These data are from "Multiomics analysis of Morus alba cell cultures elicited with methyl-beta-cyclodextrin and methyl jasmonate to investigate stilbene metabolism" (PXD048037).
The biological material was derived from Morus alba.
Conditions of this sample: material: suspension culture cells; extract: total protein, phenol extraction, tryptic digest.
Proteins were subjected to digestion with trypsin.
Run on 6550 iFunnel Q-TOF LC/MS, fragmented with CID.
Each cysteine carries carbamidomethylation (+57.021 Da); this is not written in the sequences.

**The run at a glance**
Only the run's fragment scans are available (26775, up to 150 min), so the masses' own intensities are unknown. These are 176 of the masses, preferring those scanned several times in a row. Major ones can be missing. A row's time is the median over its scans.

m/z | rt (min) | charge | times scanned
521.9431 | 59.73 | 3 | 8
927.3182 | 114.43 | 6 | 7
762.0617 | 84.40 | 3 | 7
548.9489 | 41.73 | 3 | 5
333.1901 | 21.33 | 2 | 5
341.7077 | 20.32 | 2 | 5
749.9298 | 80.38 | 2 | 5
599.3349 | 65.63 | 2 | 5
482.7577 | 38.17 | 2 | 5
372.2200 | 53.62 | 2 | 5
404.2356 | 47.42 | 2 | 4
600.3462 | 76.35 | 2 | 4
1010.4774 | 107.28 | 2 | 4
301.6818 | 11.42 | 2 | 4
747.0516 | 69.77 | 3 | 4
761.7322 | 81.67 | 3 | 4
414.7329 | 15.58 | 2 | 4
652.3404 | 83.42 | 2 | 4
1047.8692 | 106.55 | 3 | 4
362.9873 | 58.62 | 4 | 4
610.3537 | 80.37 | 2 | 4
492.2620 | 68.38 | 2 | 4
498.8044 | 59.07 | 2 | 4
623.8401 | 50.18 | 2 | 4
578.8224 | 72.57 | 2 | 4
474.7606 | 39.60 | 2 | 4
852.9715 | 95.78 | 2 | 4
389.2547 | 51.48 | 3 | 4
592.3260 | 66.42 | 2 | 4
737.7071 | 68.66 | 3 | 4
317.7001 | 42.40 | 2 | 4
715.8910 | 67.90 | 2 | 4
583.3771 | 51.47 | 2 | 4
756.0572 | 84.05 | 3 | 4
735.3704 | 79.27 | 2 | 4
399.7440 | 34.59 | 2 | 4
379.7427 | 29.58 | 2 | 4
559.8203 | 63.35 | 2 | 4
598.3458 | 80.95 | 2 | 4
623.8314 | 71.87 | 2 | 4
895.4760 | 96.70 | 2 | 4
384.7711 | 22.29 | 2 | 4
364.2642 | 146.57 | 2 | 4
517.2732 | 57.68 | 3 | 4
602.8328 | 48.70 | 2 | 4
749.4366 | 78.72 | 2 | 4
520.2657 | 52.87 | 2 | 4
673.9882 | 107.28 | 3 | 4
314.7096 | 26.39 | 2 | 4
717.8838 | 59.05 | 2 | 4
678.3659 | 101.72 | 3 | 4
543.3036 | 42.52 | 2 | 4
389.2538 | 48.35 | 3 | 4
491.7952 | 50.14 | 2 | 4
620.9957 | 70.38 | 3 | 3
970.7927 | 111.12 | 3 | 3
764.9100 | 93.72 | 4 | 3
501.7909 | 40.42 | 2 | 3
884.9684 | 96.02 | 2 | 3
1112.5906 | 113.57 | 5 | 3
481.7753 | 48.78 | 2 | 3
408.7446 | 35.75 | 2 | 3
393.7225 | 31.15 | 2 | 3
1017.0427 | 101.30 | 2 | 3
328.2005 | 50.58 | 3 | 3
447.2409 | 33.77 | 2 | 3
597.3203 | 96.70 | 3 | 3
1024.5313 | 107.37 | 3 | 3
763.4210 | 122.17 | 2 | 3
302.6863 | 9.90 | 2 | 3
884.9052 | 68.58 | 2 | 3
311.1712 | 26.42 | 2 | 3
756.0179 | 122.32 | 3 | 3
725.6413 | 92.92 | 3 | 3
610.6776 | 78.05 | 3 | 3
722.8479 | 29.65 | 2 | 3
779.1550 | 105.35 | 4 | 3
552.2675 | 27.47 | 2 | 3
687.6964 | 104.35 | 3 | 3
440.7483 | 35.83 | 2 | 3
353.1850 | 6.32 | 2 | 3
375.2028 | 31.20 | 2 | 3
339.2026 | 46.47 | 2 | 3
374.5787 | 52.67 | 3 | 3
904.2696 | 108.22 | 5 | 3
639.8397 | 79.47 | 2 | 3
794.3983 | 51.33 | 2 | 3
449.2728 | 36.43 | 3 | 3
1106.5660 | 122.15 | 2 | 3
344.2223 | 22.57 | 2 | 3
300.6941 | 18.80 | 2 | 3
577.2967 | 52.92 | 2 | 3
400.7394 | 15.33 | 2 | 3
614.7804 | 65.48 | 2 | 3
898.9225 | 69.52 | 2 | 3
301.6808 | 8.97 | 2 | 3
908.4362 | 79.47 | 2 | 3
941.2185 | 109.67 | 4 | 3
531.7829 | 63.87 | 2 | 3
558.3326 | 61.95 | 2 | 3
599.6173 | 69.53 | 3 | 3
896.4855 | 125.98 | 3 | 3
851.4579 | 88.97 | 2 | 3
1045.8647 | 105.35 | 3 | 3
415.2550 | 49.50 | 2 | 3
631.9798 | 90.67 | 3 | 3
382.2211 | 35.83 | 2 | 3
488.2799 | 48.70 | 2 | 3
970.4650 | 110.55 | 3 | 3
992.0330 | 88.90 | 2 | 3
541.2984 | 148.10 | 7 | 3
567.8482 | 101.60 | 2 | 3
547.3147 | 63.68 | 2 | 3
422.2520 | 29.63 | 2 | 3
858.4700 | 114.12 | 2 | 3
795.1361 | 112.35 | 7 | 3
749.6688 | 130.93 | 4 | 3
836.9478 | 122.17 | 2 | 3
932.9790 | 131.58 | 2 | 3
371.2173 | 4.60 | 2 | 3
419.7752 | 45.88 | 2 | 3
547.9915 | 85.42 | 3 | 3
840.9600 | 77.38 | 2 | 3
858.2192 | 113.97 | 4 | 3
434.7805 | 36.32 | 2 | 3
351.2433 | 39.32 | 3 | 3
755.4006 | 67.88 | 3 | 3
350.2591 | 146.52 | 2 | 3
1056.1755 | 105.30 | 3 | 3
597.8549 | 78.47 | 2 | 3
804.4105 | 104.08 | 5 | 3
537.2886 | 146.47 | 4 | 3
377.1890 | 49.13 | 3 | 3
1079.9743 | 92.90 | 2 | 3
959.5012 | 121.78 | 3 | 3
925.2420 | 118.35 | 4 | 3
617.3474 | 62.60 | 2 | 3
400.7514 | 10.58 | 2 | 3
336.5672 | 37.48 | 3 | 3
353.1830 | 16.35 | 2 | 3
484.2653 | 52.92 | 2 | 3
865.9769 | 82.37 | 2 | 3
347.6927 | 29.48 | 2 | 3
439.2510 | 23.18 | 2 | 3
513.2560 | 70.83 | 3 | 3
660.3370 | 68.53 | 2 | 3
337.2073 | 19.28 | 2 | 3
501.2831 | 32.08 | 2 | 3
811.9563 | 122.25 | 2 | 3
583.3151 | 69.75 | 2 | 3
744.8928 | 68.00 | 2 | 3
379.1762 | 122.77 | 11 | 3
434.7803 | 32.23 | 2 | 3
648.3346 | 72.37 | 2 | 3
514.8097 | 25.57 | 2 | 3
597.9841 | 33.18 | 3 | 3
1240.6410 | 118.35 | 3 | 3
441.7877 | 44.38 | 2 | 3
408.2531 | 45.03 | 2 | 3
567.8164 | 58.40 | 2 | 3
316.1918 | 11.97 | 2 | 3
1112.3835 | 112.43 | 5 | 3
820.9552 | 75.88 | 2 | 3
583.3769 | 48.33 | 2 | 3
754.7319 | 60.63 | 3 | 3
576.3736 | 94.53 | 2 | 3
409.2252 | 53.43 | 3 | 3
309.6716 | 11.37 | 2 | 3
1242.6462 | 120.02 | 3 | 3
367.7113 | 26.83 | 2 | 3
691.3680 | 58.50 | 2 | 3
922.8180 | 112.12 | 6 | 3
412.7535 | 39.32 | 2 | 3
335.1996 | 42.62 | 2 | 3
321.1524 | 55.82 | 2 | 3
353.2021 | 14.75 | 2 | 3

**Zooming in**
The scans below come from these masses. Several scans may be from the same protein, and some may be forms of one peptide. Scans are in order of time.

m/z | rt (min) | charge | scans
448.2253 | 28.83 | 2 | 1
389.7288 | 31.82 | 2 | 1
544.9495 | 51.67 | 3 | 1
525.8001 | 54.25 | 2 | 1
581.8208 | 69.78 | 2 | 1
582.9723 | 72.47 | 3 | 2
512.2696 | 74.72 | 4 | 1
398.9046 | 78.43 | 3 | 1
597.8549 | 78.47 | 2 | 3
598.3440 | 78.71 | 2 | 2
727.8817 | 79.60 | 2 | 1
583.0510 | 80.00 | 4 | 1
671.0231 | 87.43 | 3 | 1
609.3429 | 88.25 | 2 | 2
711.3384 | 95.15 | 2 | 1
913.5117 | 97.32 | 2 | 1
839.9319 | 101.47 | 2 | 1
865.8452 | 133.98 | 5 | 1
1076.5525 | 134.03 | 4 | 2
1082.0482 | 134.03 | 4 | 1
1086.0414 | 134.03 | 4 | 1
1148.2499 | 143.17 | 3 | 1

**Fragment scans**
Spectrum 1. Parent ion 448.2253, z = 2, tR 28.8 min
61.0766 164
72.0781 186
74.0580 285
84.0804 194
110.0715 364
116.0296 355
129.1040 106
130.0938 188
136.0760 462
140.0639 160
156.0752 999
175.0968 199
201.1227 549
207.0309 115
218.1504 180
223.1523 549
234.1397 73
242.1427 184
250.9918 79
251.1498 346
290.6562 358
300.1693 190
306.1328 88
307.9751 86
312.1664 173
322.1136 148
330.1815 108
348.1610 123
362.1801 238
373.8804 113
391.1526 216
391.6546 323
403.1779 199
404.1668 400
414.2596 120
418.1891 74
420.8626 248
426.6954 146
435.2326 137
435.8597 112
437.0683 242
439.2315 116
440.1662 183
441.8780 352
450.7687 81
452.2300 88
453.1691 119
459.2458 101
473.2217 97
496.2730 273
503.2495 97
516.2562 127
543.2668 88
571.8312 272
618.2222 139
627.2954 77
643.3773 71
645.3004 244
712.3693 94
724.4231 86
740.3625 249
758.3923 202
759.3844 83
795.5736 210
Peptide: HIEGFGVH [highly likely]
Source protein: Catalase (A0A6G8IRL7, Morus alba)
Marked peaks:
y1 156.0752
a2 223.1523
H immonium 110.0715
b2 251.1498
b7 740.3625
y6 645.3004
b3-H2O 362.1801
y7 758.3923
y3 312.1664
y5 516.2562
y6-H2O 627.2954

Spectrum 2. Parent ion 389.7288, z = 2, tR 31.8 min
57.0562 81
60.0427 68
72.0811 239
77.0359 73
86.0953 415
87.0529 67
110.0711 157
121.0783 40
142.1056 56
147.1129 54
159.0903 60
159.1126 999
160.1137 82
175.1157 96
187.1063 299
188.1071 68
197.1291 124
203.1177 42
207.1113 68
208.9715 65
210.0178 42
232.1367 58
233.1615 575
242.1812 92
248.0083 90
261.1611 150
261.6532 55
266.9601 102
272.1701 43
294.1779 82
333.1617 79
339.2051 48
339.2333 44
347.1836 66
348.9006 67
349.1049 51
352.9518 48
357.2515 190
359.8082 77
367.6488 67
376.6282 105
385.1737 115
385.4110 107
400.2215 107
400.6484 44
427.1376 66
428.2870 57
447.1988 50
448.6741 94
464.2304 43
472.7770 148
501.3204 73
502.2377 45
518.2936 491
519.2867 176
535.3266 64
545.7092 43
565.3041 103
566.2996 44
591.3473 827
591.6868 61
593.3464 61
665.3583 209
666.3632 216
Peptide: SVYAPLK at M+1 [more likely than not]
Source protein: protein disulfide-isomerase (L484_009835, W9SCL0, Morus notabilis), if the peptide is right
Marked peaks:
a2 159.1126
y5 591.3473
L/I immonium 86.0953
b2 187.1063
V immonium 72.0811
y3 357.2515
y4 428.2870
y1 147.1129

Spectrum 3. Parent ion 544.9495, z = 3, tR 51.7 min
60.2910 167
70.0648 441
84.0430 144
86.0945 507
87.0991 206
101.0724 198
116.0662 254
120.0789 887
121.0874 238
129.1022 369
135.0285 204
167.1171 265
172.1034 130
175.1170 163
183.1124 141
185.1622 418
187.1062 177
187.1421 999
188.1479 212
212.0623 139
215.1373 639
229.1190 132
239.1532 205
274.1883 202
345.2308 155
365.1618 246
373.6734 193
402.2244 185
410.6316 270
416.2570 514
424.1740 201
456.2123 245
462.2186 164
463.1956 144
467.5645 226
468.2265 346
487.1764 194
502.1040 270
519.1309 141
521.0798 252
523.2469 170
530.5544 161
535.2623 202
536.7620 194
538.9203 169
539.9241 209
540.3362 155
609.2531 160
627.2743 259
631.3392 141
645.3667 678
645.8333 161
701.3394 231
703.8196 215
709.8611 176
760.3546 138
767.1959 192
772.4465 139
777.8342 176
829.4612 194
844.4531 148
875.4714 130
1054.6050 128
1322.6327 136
Peptide: TIPK[Carbamyl]EDNFTQAGIR [about even]
Source protein: Catalase (A0A6G8IRL7, Morus alba), if the peptide is right
Marked peaks:
a2 187.1421
F immonium 120.0789
y6 645.3667
b2 215.1373
y4 416.2570
L/I immonium 86.0945
P immonium 70.0648
int. PK[Carbamyl]EDN 627.2743
y12-NH3^2 701.3394
a2 iso1 188.1479
y12^2 709.8611
y1 175.1170
y3 345.2308
E-H2O immonium 84.0430

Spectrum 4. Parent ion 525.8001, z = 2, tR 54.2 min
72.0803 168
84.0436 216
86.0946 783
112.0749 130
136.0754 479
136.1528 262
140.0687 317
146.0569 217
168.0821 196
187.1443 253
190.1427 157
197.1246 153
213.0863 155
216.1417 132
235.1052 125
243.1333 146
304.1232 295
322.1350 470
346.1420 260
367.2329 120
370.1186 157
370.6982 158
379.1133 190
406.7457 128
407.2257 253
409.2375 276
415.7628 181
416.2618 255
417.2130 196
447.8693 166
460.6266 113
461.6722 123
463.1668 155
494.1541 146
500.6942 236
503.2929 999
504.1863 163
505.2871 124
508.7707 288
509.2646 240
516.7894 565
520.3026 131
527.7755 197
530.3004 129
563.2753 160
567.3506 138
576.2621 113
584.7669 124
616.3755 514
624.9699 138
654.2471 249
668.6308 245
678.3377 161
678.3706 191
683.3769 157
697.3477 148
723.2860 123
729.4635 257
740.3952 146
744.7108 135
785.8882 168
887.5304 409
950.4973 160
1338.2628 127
Peptide: YGTLISLQR [almost certain]
Source protein: Chaperone protein (L484_013650, W9QX74, Morus notabilis)
Marked peaks:
y4 503.2929
L/I immonium 86.0946
precursor-H2O^2 516.7894
y5 616.3755
Y immonium 136.0754
b3 322.1350
y8 887.5304
b3-H2O 304.1232
y6 729.4635
y3 416.2618
Q-NH3 immonium 84.0436
b4-H2O 417.2130
y7^2 415.7628
b5-H2O 530.3004
y7-H2O^2 406.7457

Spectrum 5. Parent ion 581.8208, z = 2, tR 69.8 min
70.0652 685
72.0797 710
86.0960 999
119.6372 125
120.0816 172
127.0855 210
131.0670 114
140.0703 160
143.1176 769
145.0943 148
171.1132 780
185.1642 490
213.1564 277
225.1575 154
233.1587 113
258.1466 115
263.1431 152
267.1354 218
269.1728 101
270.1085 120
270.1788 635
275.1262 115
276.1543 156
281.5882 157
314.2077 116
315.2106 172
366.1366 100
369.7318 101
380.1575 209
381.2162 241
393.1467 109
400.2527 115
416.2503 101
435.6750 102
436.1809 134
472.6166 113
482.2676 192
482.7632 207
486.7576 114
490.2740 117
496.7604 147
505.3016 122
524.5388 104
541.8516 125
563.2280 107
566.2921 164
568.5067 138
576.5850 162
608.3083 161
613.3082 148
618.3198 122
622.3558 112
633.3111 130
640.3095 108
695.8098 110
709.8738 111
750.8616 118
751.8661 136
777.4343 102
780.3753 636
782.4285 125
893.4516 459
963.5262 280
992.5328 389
Peptide: AVVLFDEIEK [almost certain]
Source protein: Chaperone protein (L484_013650, W9QX74, Morus notabilis)
Marked peaks:
L/I immonium 86.0960
b2 171.1132
a2 143.1176
V immonium 72.0797
y6 780.3753
b3 270.1788
y7 893.4516
y8 992.5328
F immonium 120.0816
y2 276.1543
y8^2 496.7604
y5 633.3111
y2-H2O 258.1466

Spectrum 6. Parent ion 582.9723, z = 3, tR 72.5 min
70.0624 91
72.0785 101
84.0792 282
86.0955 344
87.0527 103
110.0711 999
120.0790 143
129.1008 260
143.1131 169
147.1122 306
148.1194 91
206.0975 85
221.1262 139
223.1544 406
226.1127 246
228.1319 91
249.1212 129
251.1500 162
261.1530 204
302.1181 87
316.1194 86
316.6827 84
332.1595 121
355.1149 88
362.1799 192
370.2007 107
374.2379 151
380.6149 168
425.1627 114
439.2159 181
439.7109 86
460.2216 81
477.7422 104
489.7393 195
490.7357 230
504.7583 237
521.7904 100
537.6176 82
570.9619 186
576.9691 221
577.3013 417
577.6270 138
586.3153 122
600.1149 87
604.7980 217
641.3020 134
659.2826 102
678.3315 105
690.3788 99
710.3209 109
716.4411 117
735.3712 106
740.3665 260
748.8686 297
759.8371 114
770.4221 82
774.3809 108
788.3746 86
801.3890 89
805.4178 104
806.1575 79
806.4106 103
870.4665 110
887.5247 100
Peptide: HIEGFGVHTFTFLNK [almost certain]
Source protein: Catalase (A0A6G8IRL7, Morus alba)
Marked peaks:
H immonium 110.0711
precursor-H2O^3 iso1 577.3013
a2 223.1544
L/I immonium 86.0955
y1 147.1122
y13^2 748.8686
K-NH3 immonium 84.0792
y1-H2O 129.1008
b7 740.3665
precursor-H2O^3 576.9691
b11-H2O^2 604.7980
y2 261.1530
b9^2 489.7393
b3-H2O 362.1799
b8^2 439.2159
b2 251.1500
y3 374.2379
F immonium 120.0790
int. TF-CO 221.1262
b6 641.3020
int. TF 249.1212
y7 870.4665
b12-H2O^2 678.3315
y14^2 805.4178
V immonium 72.0785
int. LN 228.1319

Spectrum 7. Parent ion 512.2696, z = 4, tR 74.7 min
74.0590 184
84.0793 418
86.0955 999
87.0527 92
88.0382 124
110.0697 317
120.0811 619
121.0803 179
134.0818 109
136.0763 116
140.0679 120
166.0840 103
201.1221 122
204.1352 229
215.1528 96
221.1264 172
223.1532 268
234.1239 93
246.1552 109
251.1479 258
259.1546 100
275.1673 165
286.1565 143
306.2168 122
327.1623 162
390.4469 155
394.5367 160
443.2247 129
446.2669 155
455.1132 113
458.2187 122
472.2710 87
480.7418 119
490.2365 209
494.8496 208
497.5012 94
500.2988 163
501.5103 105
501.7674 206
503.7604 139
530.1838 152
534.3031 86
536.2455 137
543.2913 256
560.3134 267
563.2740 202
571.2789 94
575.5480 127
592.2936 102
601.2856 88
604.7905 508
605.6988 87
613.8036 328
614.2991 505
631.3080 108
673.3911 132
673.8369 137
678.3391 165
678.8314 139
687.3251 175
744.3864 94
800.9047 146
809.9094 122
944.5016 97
Against scan 6, this peptide measures about 299.15 Da heavier. Recurring here: that scan's b2. Shifted by that mass: scan 6's y1 to 446.2669 (y4 here), y2 to 560.3134 (y5 here), y3 to 673.3911 (y6 here).
Peptide: HIEGFGVHTFTFLNK[Carbamyl]AGK [more likely than not]; else HIEGFGVHTFTFLNKAGK[Carbamyl] [less likely]
The fragments leave the site open.
Source protein: Catalase (A0A6G8IRL7, Morus alba)
Marked peaks under the best match:
L/I immonium 86.0955
F immonium 120.0811
b11-H2O^2 604.7905
K-NH3 immonium 84.0793
b11^2 613.8036
H immonium 110.0697
a2 223.1532
y5 560.3134
b2 251.1479
y5-NH3 543.2913
y2 204.1352
b10^2 563.2740
y1^2 74.0590
b12^2 687.3251
y3 275.1673
b12-H2O^2 678.3391
y4 446.2669
b14^2 800.9047
y6 673.3911
b9-H2O^2 480.7418

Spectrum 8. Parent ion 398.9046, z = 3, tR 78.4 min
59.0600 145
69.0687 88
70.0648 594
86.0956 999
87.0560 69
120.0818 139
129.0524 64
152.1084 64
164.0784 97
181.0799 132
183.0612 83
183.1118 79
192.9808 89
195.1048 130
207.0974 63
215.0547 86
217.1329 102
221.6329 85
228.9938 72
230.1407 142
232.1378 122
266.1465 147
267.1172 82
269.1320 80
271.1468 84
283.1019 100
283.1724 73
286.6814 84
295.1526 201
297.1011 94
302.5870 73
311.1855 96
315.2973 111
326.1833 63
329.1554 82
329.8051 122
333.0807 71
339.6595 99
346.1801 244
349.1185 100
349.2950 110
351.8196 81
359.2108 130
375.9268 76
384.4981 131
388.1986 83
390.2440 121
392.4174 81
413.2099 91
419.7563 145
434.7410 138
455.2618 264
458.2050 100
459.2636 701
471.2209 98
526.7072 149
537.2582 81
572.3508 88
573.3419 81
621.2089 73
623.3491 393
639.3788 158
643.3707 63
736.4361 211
Peptide: FPLPPAIINGR [almost certain]
Source protein: Catalase (A0A6G8IRL7, Morus alba)
Marked peaks:
L/I immonium 86.0956
y4 459.2636
P immonium 70.0648
b6 623.3491
b4 455.2618
y3 346.1801
b7 736.4361
int. PPA 266.1465
y4^2 230.1407
F immonium 120.0818
y2 232.1378
a2 217.1329
y5 572.3508
y5^2 286.6814
y3-NH3 329.1554
N immonium 87.0560

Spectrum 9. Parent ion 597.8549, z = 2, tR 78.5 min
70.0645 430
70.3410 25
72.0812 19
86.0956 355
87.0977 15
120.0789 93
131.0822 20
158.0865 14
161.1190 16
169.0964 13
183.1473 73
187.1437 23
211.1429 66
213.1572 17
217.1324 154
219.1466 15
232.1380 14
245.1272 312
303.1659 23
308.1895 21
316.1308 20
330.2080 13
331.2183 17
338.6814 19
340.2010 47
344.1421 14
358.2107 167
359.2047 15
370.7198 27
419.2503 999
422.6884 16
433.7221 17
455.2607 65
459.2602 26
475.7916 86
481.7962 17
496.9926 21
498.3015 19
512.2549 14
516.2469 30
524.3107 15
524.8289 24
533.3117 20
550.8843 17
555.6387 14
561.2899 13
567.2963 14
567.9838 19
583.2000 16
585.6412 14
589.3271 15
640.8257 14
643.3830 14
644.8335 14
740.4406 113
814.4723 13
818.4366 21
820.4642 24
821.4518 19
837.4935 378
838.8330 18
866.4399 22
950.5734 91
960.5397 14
The same neutral mass as scan 8, in a different charge state and at about the same time. Recurring here: scan 8's b4, y2 and y4.
Peptide: FPLPPAIINGR [almost certain]
Source protein: Catalase (A0A6G8IRL7, Morus alba)
Marked peaks:
y8^2 419.2503
P immonium 70.0645
y8 837.4935
L/I immonium 86.0956
b2 245.1272
b3 358.2107
a2 217.1324
y7 740.4406
F immonium 120.0789
y9 950.5734
y9^2 475.7916
int. PL-CO 183.1473
int. PL 211.1429
b4 455.2607
b3-H2O 340.2010
y7^2 370.7198
y4 459.2602
y8-NH3 820.4642
precursor-NH3^2 589.3271
L/I immonium iso1 87.0977
y10^2 524.3107
y2 232.1380
y6 643.3830
int. PA 169.0964

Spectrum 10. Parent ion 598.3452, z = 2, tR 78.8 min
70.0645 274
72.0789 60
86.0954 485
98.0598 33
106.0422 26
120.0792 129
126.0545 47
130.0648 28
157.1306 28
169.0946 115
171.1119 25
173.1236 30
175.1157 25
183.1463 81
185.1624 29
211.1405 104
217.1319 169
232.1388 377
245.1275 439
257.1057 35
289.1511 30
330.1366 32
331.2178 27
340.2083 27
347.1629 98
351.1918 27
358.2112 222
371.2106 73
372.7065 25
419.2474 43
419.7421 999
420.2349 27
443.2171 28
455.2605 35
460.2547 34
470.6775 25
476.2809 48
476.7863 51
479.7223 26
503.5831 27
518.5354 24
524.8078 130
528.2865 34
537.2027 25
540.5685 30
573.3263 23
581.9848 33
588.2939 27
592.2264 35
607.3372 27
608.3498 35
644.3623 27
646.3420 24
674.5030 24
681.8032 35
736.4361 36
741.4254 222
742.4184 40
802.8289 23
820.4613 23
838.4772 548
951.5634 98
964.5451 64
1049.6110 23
Relative to scan 9, this peptide measures about 0.98 Da heavier. Shared peaks include scan 9's b2, b3, b4 and y2. Moved by the same mass, divided by the ion's charge: that scan's y6 to 644.3623, y7 to 741.4254, y7^2 to 371.2106, y8 to 838.4772, y8^2 to 419.7421.
Peptide: FPLPPAIIN[Deamidated]GR [almost certain]
Source protein: Catalase (A0A6G8IRL7, Morus alba)
Marked peaks:
y8^2 419.7421
y8 838.4772
L/I immonium 86.0954
b2 245.1275
y2 232.1388
P immonium 70.0645
y7 741.4254
b3 358.2112
a2 217.1319
y10^2 524.8078
F immonium 120.0792
int. PA 169.0946
y3 347.1629
y9 951.5634
y7^2 371.2106
b9 964.5451
y9^2 iso1 476.7863
y9^2 476.2809
b7 736.4361
b4 455.2605
y4 460.2547
y3-NH3 330.1366
y4-NH3 443.2171
int. PPAIIN[Deamidated] 607.3372
b3-H2O 340.2083
y6 644.3623
y1 175.1157
y5 573.3263

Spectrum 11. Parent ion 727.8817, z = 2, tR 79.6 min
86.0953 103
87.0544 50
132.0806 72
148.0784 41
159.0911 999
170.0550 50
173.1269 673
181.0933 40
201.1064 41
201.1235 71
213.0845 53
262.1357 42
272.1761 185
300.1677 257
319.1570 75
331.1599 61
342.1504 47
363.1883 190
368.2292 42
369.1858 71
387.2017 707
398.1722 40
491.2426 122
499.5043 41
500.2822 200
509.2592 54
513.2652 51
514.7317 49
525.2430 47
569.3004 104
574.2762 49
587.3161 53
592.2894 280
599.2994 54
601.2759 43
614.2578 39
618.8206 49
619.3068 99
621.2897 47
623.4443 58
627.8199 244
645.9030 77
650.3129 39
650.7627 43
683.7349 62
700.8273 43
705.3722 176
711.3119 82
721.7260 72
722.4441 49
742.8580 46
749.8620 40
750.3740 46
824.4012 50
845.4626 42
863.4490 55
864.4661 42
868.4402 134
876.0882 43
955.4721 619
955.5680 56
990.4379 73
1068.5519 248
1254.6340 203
Peptide: SIWISYLTQTDK [almost certain]
Source protein: Catalase (A0A6G8IRL7, Morus alba)
Marked peaks:
W immonium 159.0911
b3 387.2017
a2 173.1269
y8 955.4721
y5 592.2894
int. IW 300.1677
y9 1068.5519
y10^2 627.8199
y10 1254.6340
b4 500.2822
y3 363.1883
int. IW-CO 272.1761
y6 705.3722
y7 868.4402
y4 491.2426
b5-H2O 569.3004
L/I immonium 86.0953
y10-NH3^2 619.3068
b2 201.1235
b3-H2O 369.1858
int. TQT 331.1599
b7 863.4490
b5 587.3161
y5-H2O 574.2762
y10-H2O^2 618.8206
b6 750.3740
b7-H2O 845.4626
y2 262.1357

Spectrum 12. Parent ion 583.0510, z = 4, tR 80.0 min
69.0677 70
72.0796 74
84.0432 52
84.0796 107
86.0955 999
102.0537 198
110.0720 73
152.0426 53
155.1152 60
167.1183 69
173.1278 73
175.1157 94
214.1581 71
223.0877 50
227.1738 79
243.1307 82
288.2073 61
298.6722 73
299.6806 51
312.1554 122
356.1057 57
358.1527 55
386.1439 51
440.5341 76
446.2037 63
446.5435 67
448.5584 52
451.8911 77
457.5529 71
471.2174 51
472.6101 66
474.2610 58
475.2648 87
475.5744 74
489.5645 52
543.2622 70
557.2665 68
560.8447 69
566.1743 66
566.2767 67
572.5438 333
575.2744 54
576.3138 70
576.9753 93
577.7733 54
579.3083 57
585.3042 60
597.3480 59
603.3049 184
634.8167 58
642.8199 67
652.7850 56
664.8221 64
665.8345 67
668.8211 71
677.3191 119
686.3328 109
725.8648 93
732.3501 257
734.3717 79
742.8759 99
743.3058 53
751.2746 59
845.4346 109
Peptide: FHWKPTCGVK[Carbamyl]SLLEEDAIR [highly likely]
Source protein: Catalase (A0A6G8IRL7, Morus alba)
Marked peaks:
L/I immonium 86.0955
y6 732.3501
E immonium 102.0537
y5 603.3049
b11-H2O^2 677.3191
y7 845.4346
b11^2 686.3328
K-NH3 immonium 84.0796
b12^2 742.8759
y1 175.1157
int. LL 227.1738
b12-NH3^2 734.3717
V immonium 72.0796
H immonium 110.0720
b9^2 557.2665
b10^2 642.8199
y2 288.2073
y5-H2O 585.3042
y4 474.2610
E-H2O immonium 84.0432
b3 471.2174

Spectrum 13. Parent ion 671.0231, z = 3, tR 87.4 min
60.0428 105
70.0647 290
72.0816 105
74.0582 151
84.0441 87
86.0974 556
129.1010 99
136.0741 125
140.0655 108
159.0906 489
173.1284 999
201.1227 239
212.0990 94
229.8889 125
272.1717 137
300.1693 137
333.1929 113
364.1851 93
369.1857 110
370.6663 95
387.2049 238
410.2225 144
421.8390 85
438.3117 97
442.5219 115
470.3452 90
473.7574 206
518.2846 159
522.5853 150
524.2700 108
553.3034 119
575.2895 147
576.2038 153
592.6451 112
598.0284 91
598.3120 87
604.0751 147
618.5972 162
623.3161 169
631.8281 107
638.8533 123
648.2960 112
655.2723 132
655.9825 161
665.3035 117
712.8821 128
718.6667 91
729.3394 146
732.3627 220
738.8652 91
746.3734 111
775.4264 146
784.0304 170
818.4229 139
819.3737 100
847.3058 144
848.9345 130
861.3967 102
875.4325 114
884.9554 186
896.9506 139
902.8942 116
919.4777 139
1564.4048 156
Peptide: SIWISYLTQTDKSLGQK[Carbamyl] [less likely]
Source protein: Catalase (A0A6G8IRL7, Morus alba), if the peptide is right
Marked peaks:
a2 173.1284
L/I immonium 86.0974
W immonium 159.0906
b2 201.1227
b3 387.2049
b6-H2O 732.3627
T immonium 74.0582
y15-H2O^2 896.9506
y7 818.4229
y8 919.4777
y12^2 712.8821
Y immonium 136.0741
b3-H2O 369.1857
y9^2 524.2700
S immonium 60.0428
int. ISY 364.1851
Q-NH3 immonium 84.0441

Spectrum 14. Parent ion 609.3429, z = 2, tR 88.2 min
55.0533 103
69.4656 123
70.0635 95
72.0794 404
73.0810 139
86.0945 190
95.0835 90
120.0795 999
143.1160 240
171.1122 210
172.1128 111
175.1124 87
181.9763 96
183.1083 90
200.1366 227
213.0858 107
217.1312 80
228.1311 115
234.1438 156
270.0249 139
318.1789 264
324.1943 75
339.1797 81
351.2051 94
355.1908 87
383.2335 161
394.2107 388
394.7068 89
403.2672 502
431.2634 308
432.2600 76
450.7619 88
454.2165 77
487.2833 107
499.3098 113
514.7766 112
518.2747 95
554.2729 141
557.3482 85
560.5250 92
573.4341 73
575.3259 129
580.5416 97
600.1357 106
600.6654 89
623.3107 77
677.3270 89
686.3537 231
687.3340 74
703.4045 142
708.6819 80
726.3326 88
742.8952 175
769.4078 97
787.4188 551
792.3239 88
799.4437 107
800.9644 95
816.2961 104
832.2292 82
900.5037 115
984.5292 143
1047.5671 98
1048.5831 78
Peptide: VAFLPDILDSK [about even]
Source protein: protein disulfide-isomerase (L484_009835, W9SCL0, Morus notabilis), if the peptide is right
Marked peaks:
F immonium 120.0795
y7 787.4188
a4 403.2672
V immonium 72.0794
y7^2 394.2107
b4 431.2634
b3 318.1789
a2 143.1160
b2 171.1122
L/I immonium 86.0945
y2 234.1438
b9 984.5292
y8 900.5037
int. PD 213.0858
y9 1047.5671
y7-H2O 769.4078
P immonium 70.0635
y8^2 450.7619

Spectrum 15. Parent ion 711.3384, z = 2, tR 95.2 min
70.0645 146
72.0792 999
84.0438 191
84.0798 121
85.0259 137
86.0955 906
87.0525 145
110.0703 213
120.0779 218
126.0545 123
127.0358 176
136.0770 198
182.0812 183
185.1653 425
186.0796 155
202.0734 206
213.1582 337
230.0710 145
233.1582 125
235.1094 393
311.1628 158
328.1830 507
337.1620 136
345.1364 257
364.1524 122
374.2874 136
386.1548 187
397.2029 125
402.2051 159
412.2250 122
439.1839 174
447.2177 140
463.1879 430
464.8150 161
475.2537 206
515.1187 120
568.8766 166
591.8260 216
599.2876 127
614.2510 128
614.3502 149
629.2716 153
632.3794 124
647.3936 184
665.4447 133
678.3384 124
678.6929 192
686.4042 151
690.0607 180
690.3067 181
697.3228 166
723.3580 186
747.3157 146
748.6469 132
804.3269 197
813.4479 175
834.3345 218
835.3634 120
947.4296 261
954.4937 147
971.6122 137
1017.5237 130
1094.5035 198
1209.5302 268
Peptide: VLDFLSFHPESM [almost certain]
Source protein: Catalase (A0A6G8IRL7, Morus alba)
Marked peaks:
V immonium 72.0792
L/I immonium 86.0955
b3 328.1830
y4 463.1879
a2 185.1653
int. SF 235.1094
b2 213.1582
y10 1209.5302
y8 947.4296
y7 834.3345
F immonium 120.0779
H immonium 110.0703
b4 475.2537
y9 1094.5035
E-H2O immonium 84.0438
y6 747.3157
P immonium 70.0645

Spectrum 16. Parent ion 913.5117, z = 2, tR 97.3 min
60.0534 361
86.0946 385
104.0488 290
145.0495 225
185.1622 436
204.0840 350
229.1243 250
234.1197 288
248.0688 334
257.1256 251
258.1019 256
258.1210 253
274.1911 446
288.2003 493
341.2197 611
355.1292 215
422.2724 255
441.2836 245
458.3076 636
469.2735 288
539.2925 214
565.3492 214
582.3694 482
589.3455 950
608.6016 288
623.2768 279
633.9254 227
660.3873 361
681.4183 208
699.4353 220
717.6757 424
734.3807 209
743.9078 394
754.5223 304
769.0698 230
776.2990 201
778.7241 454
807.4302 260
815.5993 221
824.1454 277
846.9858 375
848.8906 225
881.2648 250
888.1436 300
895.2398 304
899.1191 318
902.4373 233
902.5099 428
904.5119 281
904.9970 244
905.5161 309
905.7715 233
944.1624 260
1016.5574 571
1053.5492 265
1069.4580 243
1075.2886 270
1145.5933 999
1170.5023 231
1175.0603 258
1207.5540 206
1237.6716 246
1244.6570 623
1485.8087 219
Peptide: VIQQLVENEIAMGILR [almost certain]
Source protein: Chaperone protein (L484_013650, W9QX74, Morus notabilis)
Marked peaks:
y10 1145.5933
y5 589.3455
y4 458.3076
y11 1244.6570
b3 341.2197
y9 1016.5574
y2 288.2003
b5 582.3694
a2 185.1622
y8 902.5099
L/I immonium 86.0946
y6 660.3873
b4 469.2735
precursor-H2O^2 904.5119
b9 1053.5492
y14^2 807.4302
int. QQ 257.1256
b11 1237.6716
y4-NH3 441.2836
precursor-NH3^2 904.9970
y13 1485.8087
b6 681.4183

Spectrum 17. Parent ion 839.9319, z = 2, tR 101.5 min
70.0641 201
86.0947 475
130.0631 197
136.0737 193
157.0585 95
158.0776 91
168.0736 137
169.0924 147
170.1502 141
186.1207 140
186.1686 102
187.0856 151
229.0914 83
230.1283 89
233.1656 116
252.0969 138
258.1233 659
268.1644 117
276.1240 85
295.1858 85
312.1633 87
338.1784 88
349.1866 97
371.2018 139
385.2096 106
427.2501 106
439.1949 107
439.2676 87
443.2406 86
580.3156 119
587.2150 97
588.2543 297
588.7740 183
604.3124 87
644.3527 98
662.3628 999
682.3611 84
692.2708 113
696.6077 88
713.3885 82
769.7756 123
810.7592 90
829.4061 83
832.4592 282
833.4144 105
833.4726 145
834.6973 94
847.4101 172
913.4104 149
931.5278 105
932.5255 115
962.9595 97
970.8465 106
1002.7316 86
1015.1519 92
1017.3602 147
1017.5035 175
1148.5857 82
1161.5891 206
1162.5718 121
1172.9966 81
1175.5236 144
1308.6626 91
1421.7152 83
Peptide: AWLFDDVGIPINYR [almost certain]
Source protein: Catalase (A0A6G8IRL7, Morus alba)
Marked peaks:
y5 662.3628
b2 258.1233
L/I immonium 86.0947
y7 832.4592
y10 1161.5891
P immonium 70.0641
Y immonium 136.0737
b9 1017.5035
b7 847.4101
b3 371.2018
int. GIP 268.1644
y8 iso1 932.5255
int. DVGI 385.2096
y8 931.5278
y11 1308.6626
a2 230.1283
y2 338.1784
y12 1421.7152

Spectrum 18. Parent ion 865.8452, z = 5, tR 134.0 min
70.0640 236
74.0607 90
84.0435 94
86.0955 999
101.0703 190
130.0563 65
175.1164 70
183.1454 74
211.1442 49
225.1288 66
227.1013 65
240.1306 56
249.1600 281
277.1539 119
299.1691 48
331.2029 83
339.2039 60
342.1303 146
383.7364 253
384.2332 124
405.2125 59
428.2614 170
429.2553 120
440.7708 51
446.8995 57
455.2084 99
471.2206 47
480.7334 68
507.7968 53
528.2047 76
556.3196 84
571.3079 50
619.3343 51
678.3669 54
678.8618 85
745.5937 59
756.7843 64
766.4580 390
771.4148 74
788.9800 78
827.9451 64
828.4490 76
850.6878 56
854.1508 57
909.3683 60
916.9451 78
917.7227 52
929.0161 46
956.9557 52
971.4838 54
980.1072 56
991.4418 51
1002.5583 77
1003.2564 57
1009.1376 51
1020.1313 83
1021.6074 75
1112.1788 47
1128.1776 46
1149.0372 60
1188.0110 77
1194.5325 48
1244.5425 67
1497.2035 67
Peptide: LYIQTLDPADEDKFDFDILDTTTIWPEDLIPLQPVGR and a sodium ion in place of a proton (+21.982 Da), position not fixed by the fragments [about even]
Source protein: Catalase (A0A6G8IRL7, Morus alba), if the peptide is right
Marked peaks:
L/I immonium 86.0955
y7 766.4580
a2 249.1600
y7^2 383.7364
P immonium 70.0640
Q immonium 101.0703
y4 428.2614
b2 277.1539
E-H2O immonium 84.0435
T immonium 74.0607
y5 556.3196
y3 331.2029
y14^2 iso1 828.4490
y13^2 771.4148
y1 175.1164
y14^2 827.9451
int. PLQ 339.2039
int. YIQ 405.2125
y12^2 678.3669
b5 619.3343
int. IP 211.1442
y16^2 929.0161

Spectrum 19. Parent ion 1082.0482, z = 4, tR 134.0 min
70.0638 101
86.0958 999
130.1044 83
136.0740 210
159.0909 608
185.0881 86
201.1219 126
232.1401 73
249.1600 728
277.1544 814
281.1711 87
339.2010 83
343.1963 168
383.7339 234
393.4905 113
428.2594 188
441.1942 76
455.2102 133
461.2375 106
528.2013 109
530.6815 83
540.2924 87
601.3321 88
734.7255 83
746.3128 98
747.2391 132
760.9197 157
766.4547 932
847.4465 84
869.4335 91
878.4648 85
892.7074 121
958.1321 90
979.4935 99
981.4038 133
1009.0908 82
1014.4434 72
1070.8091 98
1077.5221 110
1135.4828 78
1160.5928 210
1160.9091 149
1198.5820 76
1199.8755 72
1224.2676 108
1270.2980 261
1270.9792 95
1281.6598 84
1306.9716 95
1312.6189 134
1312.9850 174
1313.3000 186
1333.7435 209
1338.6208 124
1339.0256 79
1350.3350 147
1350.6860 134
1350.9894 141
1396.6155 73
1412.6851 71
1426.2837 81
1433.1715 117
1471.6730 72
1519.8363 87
Peptide: LYIQTLDPADEDKFDFDILDTTTIWPEDLIPLQPVGR with a sodium ion in place of a proton (+21.982 Da) (unlocalised) [about even]
Source protein: Catalase (A0A6G8IRL7, Morus alba), if the peptide is right
Marked peaks:
L/I immonium 86.0958
y7 766.4547
b2 277.1544
a2 249.1600
W immonium 159.0909
y7^2 383.7339
Y immonium 136.0740
y12 1333.7435
y4 428.2594
int. IQT 343.1963
y35^3 1350.3350
int. PEDL 455.2102
b23-NH3^2 1338.6208
P immonium 70.0638
b7 869.4335
b5-H2O 601.3321
y13 1519.8363
int. PLQ 339.2010
y31^3 1198.5820
b12 1396.6155
y2 232.1401

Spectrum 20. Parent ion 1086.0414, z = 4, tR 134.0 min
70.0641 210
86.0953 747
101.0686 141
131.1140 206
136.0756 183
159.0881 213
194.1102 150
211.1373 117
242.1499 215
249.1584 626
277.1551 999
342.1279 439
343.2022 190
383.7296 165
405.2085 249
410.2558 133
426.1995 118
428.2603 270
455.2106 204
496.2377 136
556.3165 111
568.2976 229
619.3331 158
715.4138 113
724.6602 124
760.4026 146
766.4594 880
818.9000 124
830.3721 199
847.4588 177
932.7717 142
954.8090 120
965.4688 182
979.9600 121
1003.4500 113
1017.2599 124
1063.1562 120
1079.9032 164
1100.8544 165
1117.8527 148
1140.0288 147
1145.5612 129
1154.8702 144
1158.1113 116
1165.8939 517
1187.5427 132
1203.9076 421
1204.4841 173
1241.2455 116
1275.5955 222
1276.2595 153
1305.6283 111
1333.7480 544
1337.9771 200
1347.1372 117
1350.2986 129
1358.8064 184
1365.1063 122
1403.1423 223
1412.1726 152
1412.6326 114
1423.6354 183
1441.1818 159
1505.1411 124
Peptide: LYIQTLDPADEDKFDFDILDTTTIWPEDLIPLQPVGR, carrying a potassium ion in place of a proton (+37.956 Da) at an undetermined site [about even]
Source protein: Catalase (A0A6G8IRL7, Morus alba), if the peptide is right
Marked peaks:
b2 277.1551
y7 766.4594
L/I immonium 86.0953
a2 249.1584
y12 1333.7480
int. PED 342.1279
y31^3 1203.9076
y4 428.2603
int. PEDLI 568.2976
b24-NH3^2 1403.1423
int. IQ 242.1499
P immonium 70.0641
int. PEDL 455.2106
Y immonium 136.0756
b7 847.4588
y7^2 383.7296
b5 619.3331
y13^2 760.4026
y20^2 1158.1113
b6-NH3 715.4138
y5 556.3165

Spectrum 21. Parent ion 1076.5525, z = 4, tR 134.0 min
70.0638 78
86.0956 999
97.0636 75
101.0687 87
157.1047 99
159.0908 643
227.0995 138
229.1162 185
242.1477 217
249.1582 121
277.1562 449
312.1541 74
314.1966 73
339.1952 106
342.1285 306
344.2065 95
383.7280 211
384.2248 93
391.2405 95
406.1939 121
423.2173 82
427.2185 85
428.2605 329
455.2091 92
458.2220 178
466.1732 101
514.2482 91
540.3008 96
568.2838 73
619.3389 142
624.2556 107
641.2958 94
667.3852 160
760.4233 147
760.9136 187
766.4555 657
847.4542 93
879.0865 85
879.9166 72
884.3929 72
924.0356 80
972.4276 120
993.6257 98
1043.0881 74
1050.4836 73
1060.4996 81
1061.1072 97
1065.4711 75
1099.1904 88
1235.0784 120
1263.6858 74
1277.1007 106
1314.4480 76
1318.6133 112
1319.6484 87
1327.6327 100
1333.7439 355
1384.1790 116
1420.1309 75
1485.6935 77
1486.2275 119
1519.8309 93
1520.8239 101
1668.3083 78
Peptide: LYIQTLDPADEDKFDFDILDTTTIWPEDLIPLQPVGR [about even]
Source protein: Catalase (A0A6G8IRL7, Morus alba), if the peptide is right
Marked peaks:
L/I immonium 86.0956
y7 766.4555
W immonium 159.0908
b2 277.1562
y12 1333.7439
y4 428.2605
int. PED 342.1285
int. IQ 242.1477
y7^2 383.7280
int. LD 229.1162
int. QTLD 458.2220
y12^2 667.3852
y13^2 760.4233
b5 619.3389
a2 249.1582
b21^2 1235.0784
b24-NH3^2 1384.1790
b22-NH3^2 1277.1007
y13 iso1 1520.8239
b23-NH3^2 1327.6327
y13 1519.8309
b7 847.4542
int. PEDL 455.2091
int. TLDP 427.2185
P immonium 70.0638
b25^2 1485.6935

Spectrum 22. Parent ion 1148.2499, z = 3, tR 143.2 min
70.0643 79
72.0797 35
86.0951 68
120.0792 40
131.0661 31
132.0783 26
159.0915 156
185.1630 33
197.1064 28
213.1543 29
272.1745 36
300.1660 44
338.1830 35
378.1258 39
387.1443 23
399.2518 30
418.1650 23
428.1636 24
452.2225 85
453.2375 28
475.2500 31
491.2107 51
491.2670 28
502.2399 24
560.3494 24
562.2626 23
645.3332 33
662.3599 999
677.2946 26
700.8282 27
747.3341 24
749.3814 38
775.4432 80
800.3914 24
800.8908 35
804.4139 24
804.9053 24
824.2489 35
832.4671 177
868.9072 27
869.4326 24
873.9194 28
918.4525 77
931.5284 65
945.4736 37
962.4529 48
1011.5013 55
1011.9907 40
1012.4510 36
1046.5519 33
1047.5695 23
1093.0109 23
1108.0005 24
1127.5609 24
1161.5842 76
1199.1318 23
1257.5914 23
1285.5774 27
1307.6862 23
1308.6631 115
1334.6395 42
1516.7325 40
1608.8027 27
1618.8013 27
Relative to scan 17, this peptide measures about 1763.88 Da heavier. Shared peaks include that scan's y2, y5, y7, y8, y10 and y11.
Peptide: VLDFLSFHPESMLTFAWLFDDVGIPINYR [highly likely]
Source protein: Catalase (A0A6G8IRL7, Morus alba)
Marked peaks:
y5 662.3599
y7 832.4671
W immonium 159.0915
y11 1308.6631
y3 452.2225
y6 775.4432
P immonium 70.0643
b16^2 918.4525
y10 1161.5842
L/I immonium 86.0951
y8 931.5284
b17^2 1011.5013
int. LFDD 491.2107
b23^2 1334.6395
F immonium 120.0792
b13 1516.7325
int. FDD 378.1258
y2 338.1830
b14-H2O^2 iso1 800.8908
V immonium 72.0797
a2 185.1630
y9 1046.5519
y5-NH3 645.3332
b4 475.2500
b15-H2O^2 873.9194
y13^2 804.4139
b14-H2O^2 800.3914
int. WLFD 562.2626

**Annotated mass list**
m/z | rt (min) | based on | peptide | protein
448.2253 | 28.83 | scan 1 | HIEGFGVH | Catalase (A0A6G8IRL7)
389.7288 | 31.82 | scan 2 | SVYAPLK at M+1 (uncertain) | protein disulfide-isomerase (W9SCL0), if the peptide is right
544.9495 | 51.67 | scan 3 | TIPK[Carbamyl]EDNFTQAGIR (only a guess) | Catalase (A0A6G8IRL7), if the peptide is right
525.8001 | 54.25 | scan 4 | YGTLISLQR | Chaperone protein (W9QX74)
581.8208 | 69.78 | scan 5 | AVVLFDEIEK | Chaperone protein (W9QX74)
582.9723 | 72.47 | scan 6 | HIEGFGVHTFTFLNK | Catalase (A0A6G8IRL7)
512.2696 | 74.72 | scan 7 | HIEGFGVHTFTFLNK[Carbamyl]AGK (site uncertain) | Catalase (A0A6G8IRL7)
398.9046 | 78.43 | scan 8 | FPLPPAIINGR | Catalase (A0A6G8IRL7)
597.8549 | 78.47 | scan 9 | FPLPPAIINGR | Catalase (A0A6G8IRL7)
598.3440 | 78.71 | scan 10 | FPLPPAIIN[Deamidated]GR | Catalase (A0A6G8IRL7)
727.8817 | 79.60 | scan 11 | SIWISYLTQTDK | Catalase (A0A6G8IRL7)
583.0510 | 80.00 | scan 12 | FHWKPTCGVK[Carbamyl]SLLEEDAIR | Catalase (A0A6G8IRL7)
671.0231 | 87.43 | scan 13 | SIWISYLTQTDKSLGQK[Carbamyl] (only a guess) | Catalase (A0A6G8IRL7), if the peptide is right
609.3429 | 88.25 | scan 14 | VAFLPDILDSK (only a guess) | protein disulfide-isomerase (W9SCL0), if the peptide is right
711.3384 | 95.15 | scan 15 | VLDFLSFHPESM | Catalase (A0A6G8IRL7)
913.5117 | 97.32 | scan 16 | VIQQLVENEIAMGILR | Chaperone protein (W9QX74)
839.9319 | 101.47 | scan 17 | AWLFDDVGIPINYR | Catalase (A0A6G8IRL7)
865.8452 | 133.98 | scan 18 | LYIQTLDPADEDKFDFDILDTTTIWPEDLIPLQPVGR + a sodium ion in place of a proton (+21.982 Da) (site open) (only a guess) | Catalase (A0A6G8IRL7), if the peptide is right
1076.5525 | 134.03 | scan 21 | LYIQTLDPADEDKFDFDILDTTTIWPEDLIPLQPVGR (uncertain) | Catalase (A0A6G8IRL7), if the peptide is right
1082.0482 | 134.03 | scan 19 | LYIQTLDPADEDKFDFDILDTTTIWPEDLIPLQPVGR with a sodium ion in place of a proton (+21.982 Da); the site is not settled (only a guess) | Catalase (A0A6G8IRL7), if the peptide is right
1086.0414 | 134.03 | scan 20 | LYIQTLDPADEDKFDFDILDTTTIWPEDLIPLQPVGR plus a potassium ion in place of a proton (+37.956 Da), site not determined (only a guess) | Catalase (A0A6G8IRL7), if the peptide is right
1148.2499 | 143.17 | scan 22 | VLDFLSFHPESMLTFAWLFDDVGIPINYR | Catalase (A0A6G8IRL7)

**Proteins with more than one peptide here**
- Scans 1, 6, 7, 8, 9, 10, 11, 12, 15, 17 and 22: 9 peptides of Catalase (A0A6G8IRL7, Morus alba). These scans cover residues 172-218, 224-242, 406-416 and 465-476 of its 492 residues. Scans 3, 13, 18, 19, 20 and 21 may belong here too.
- Scans 4, 5 and 16: 3 peptides of Chaperone protein (L484_013650, W9QX74, Morus notabilis). These scans cover residues 599-607, 772-781 and 926-941 of its 985 residues.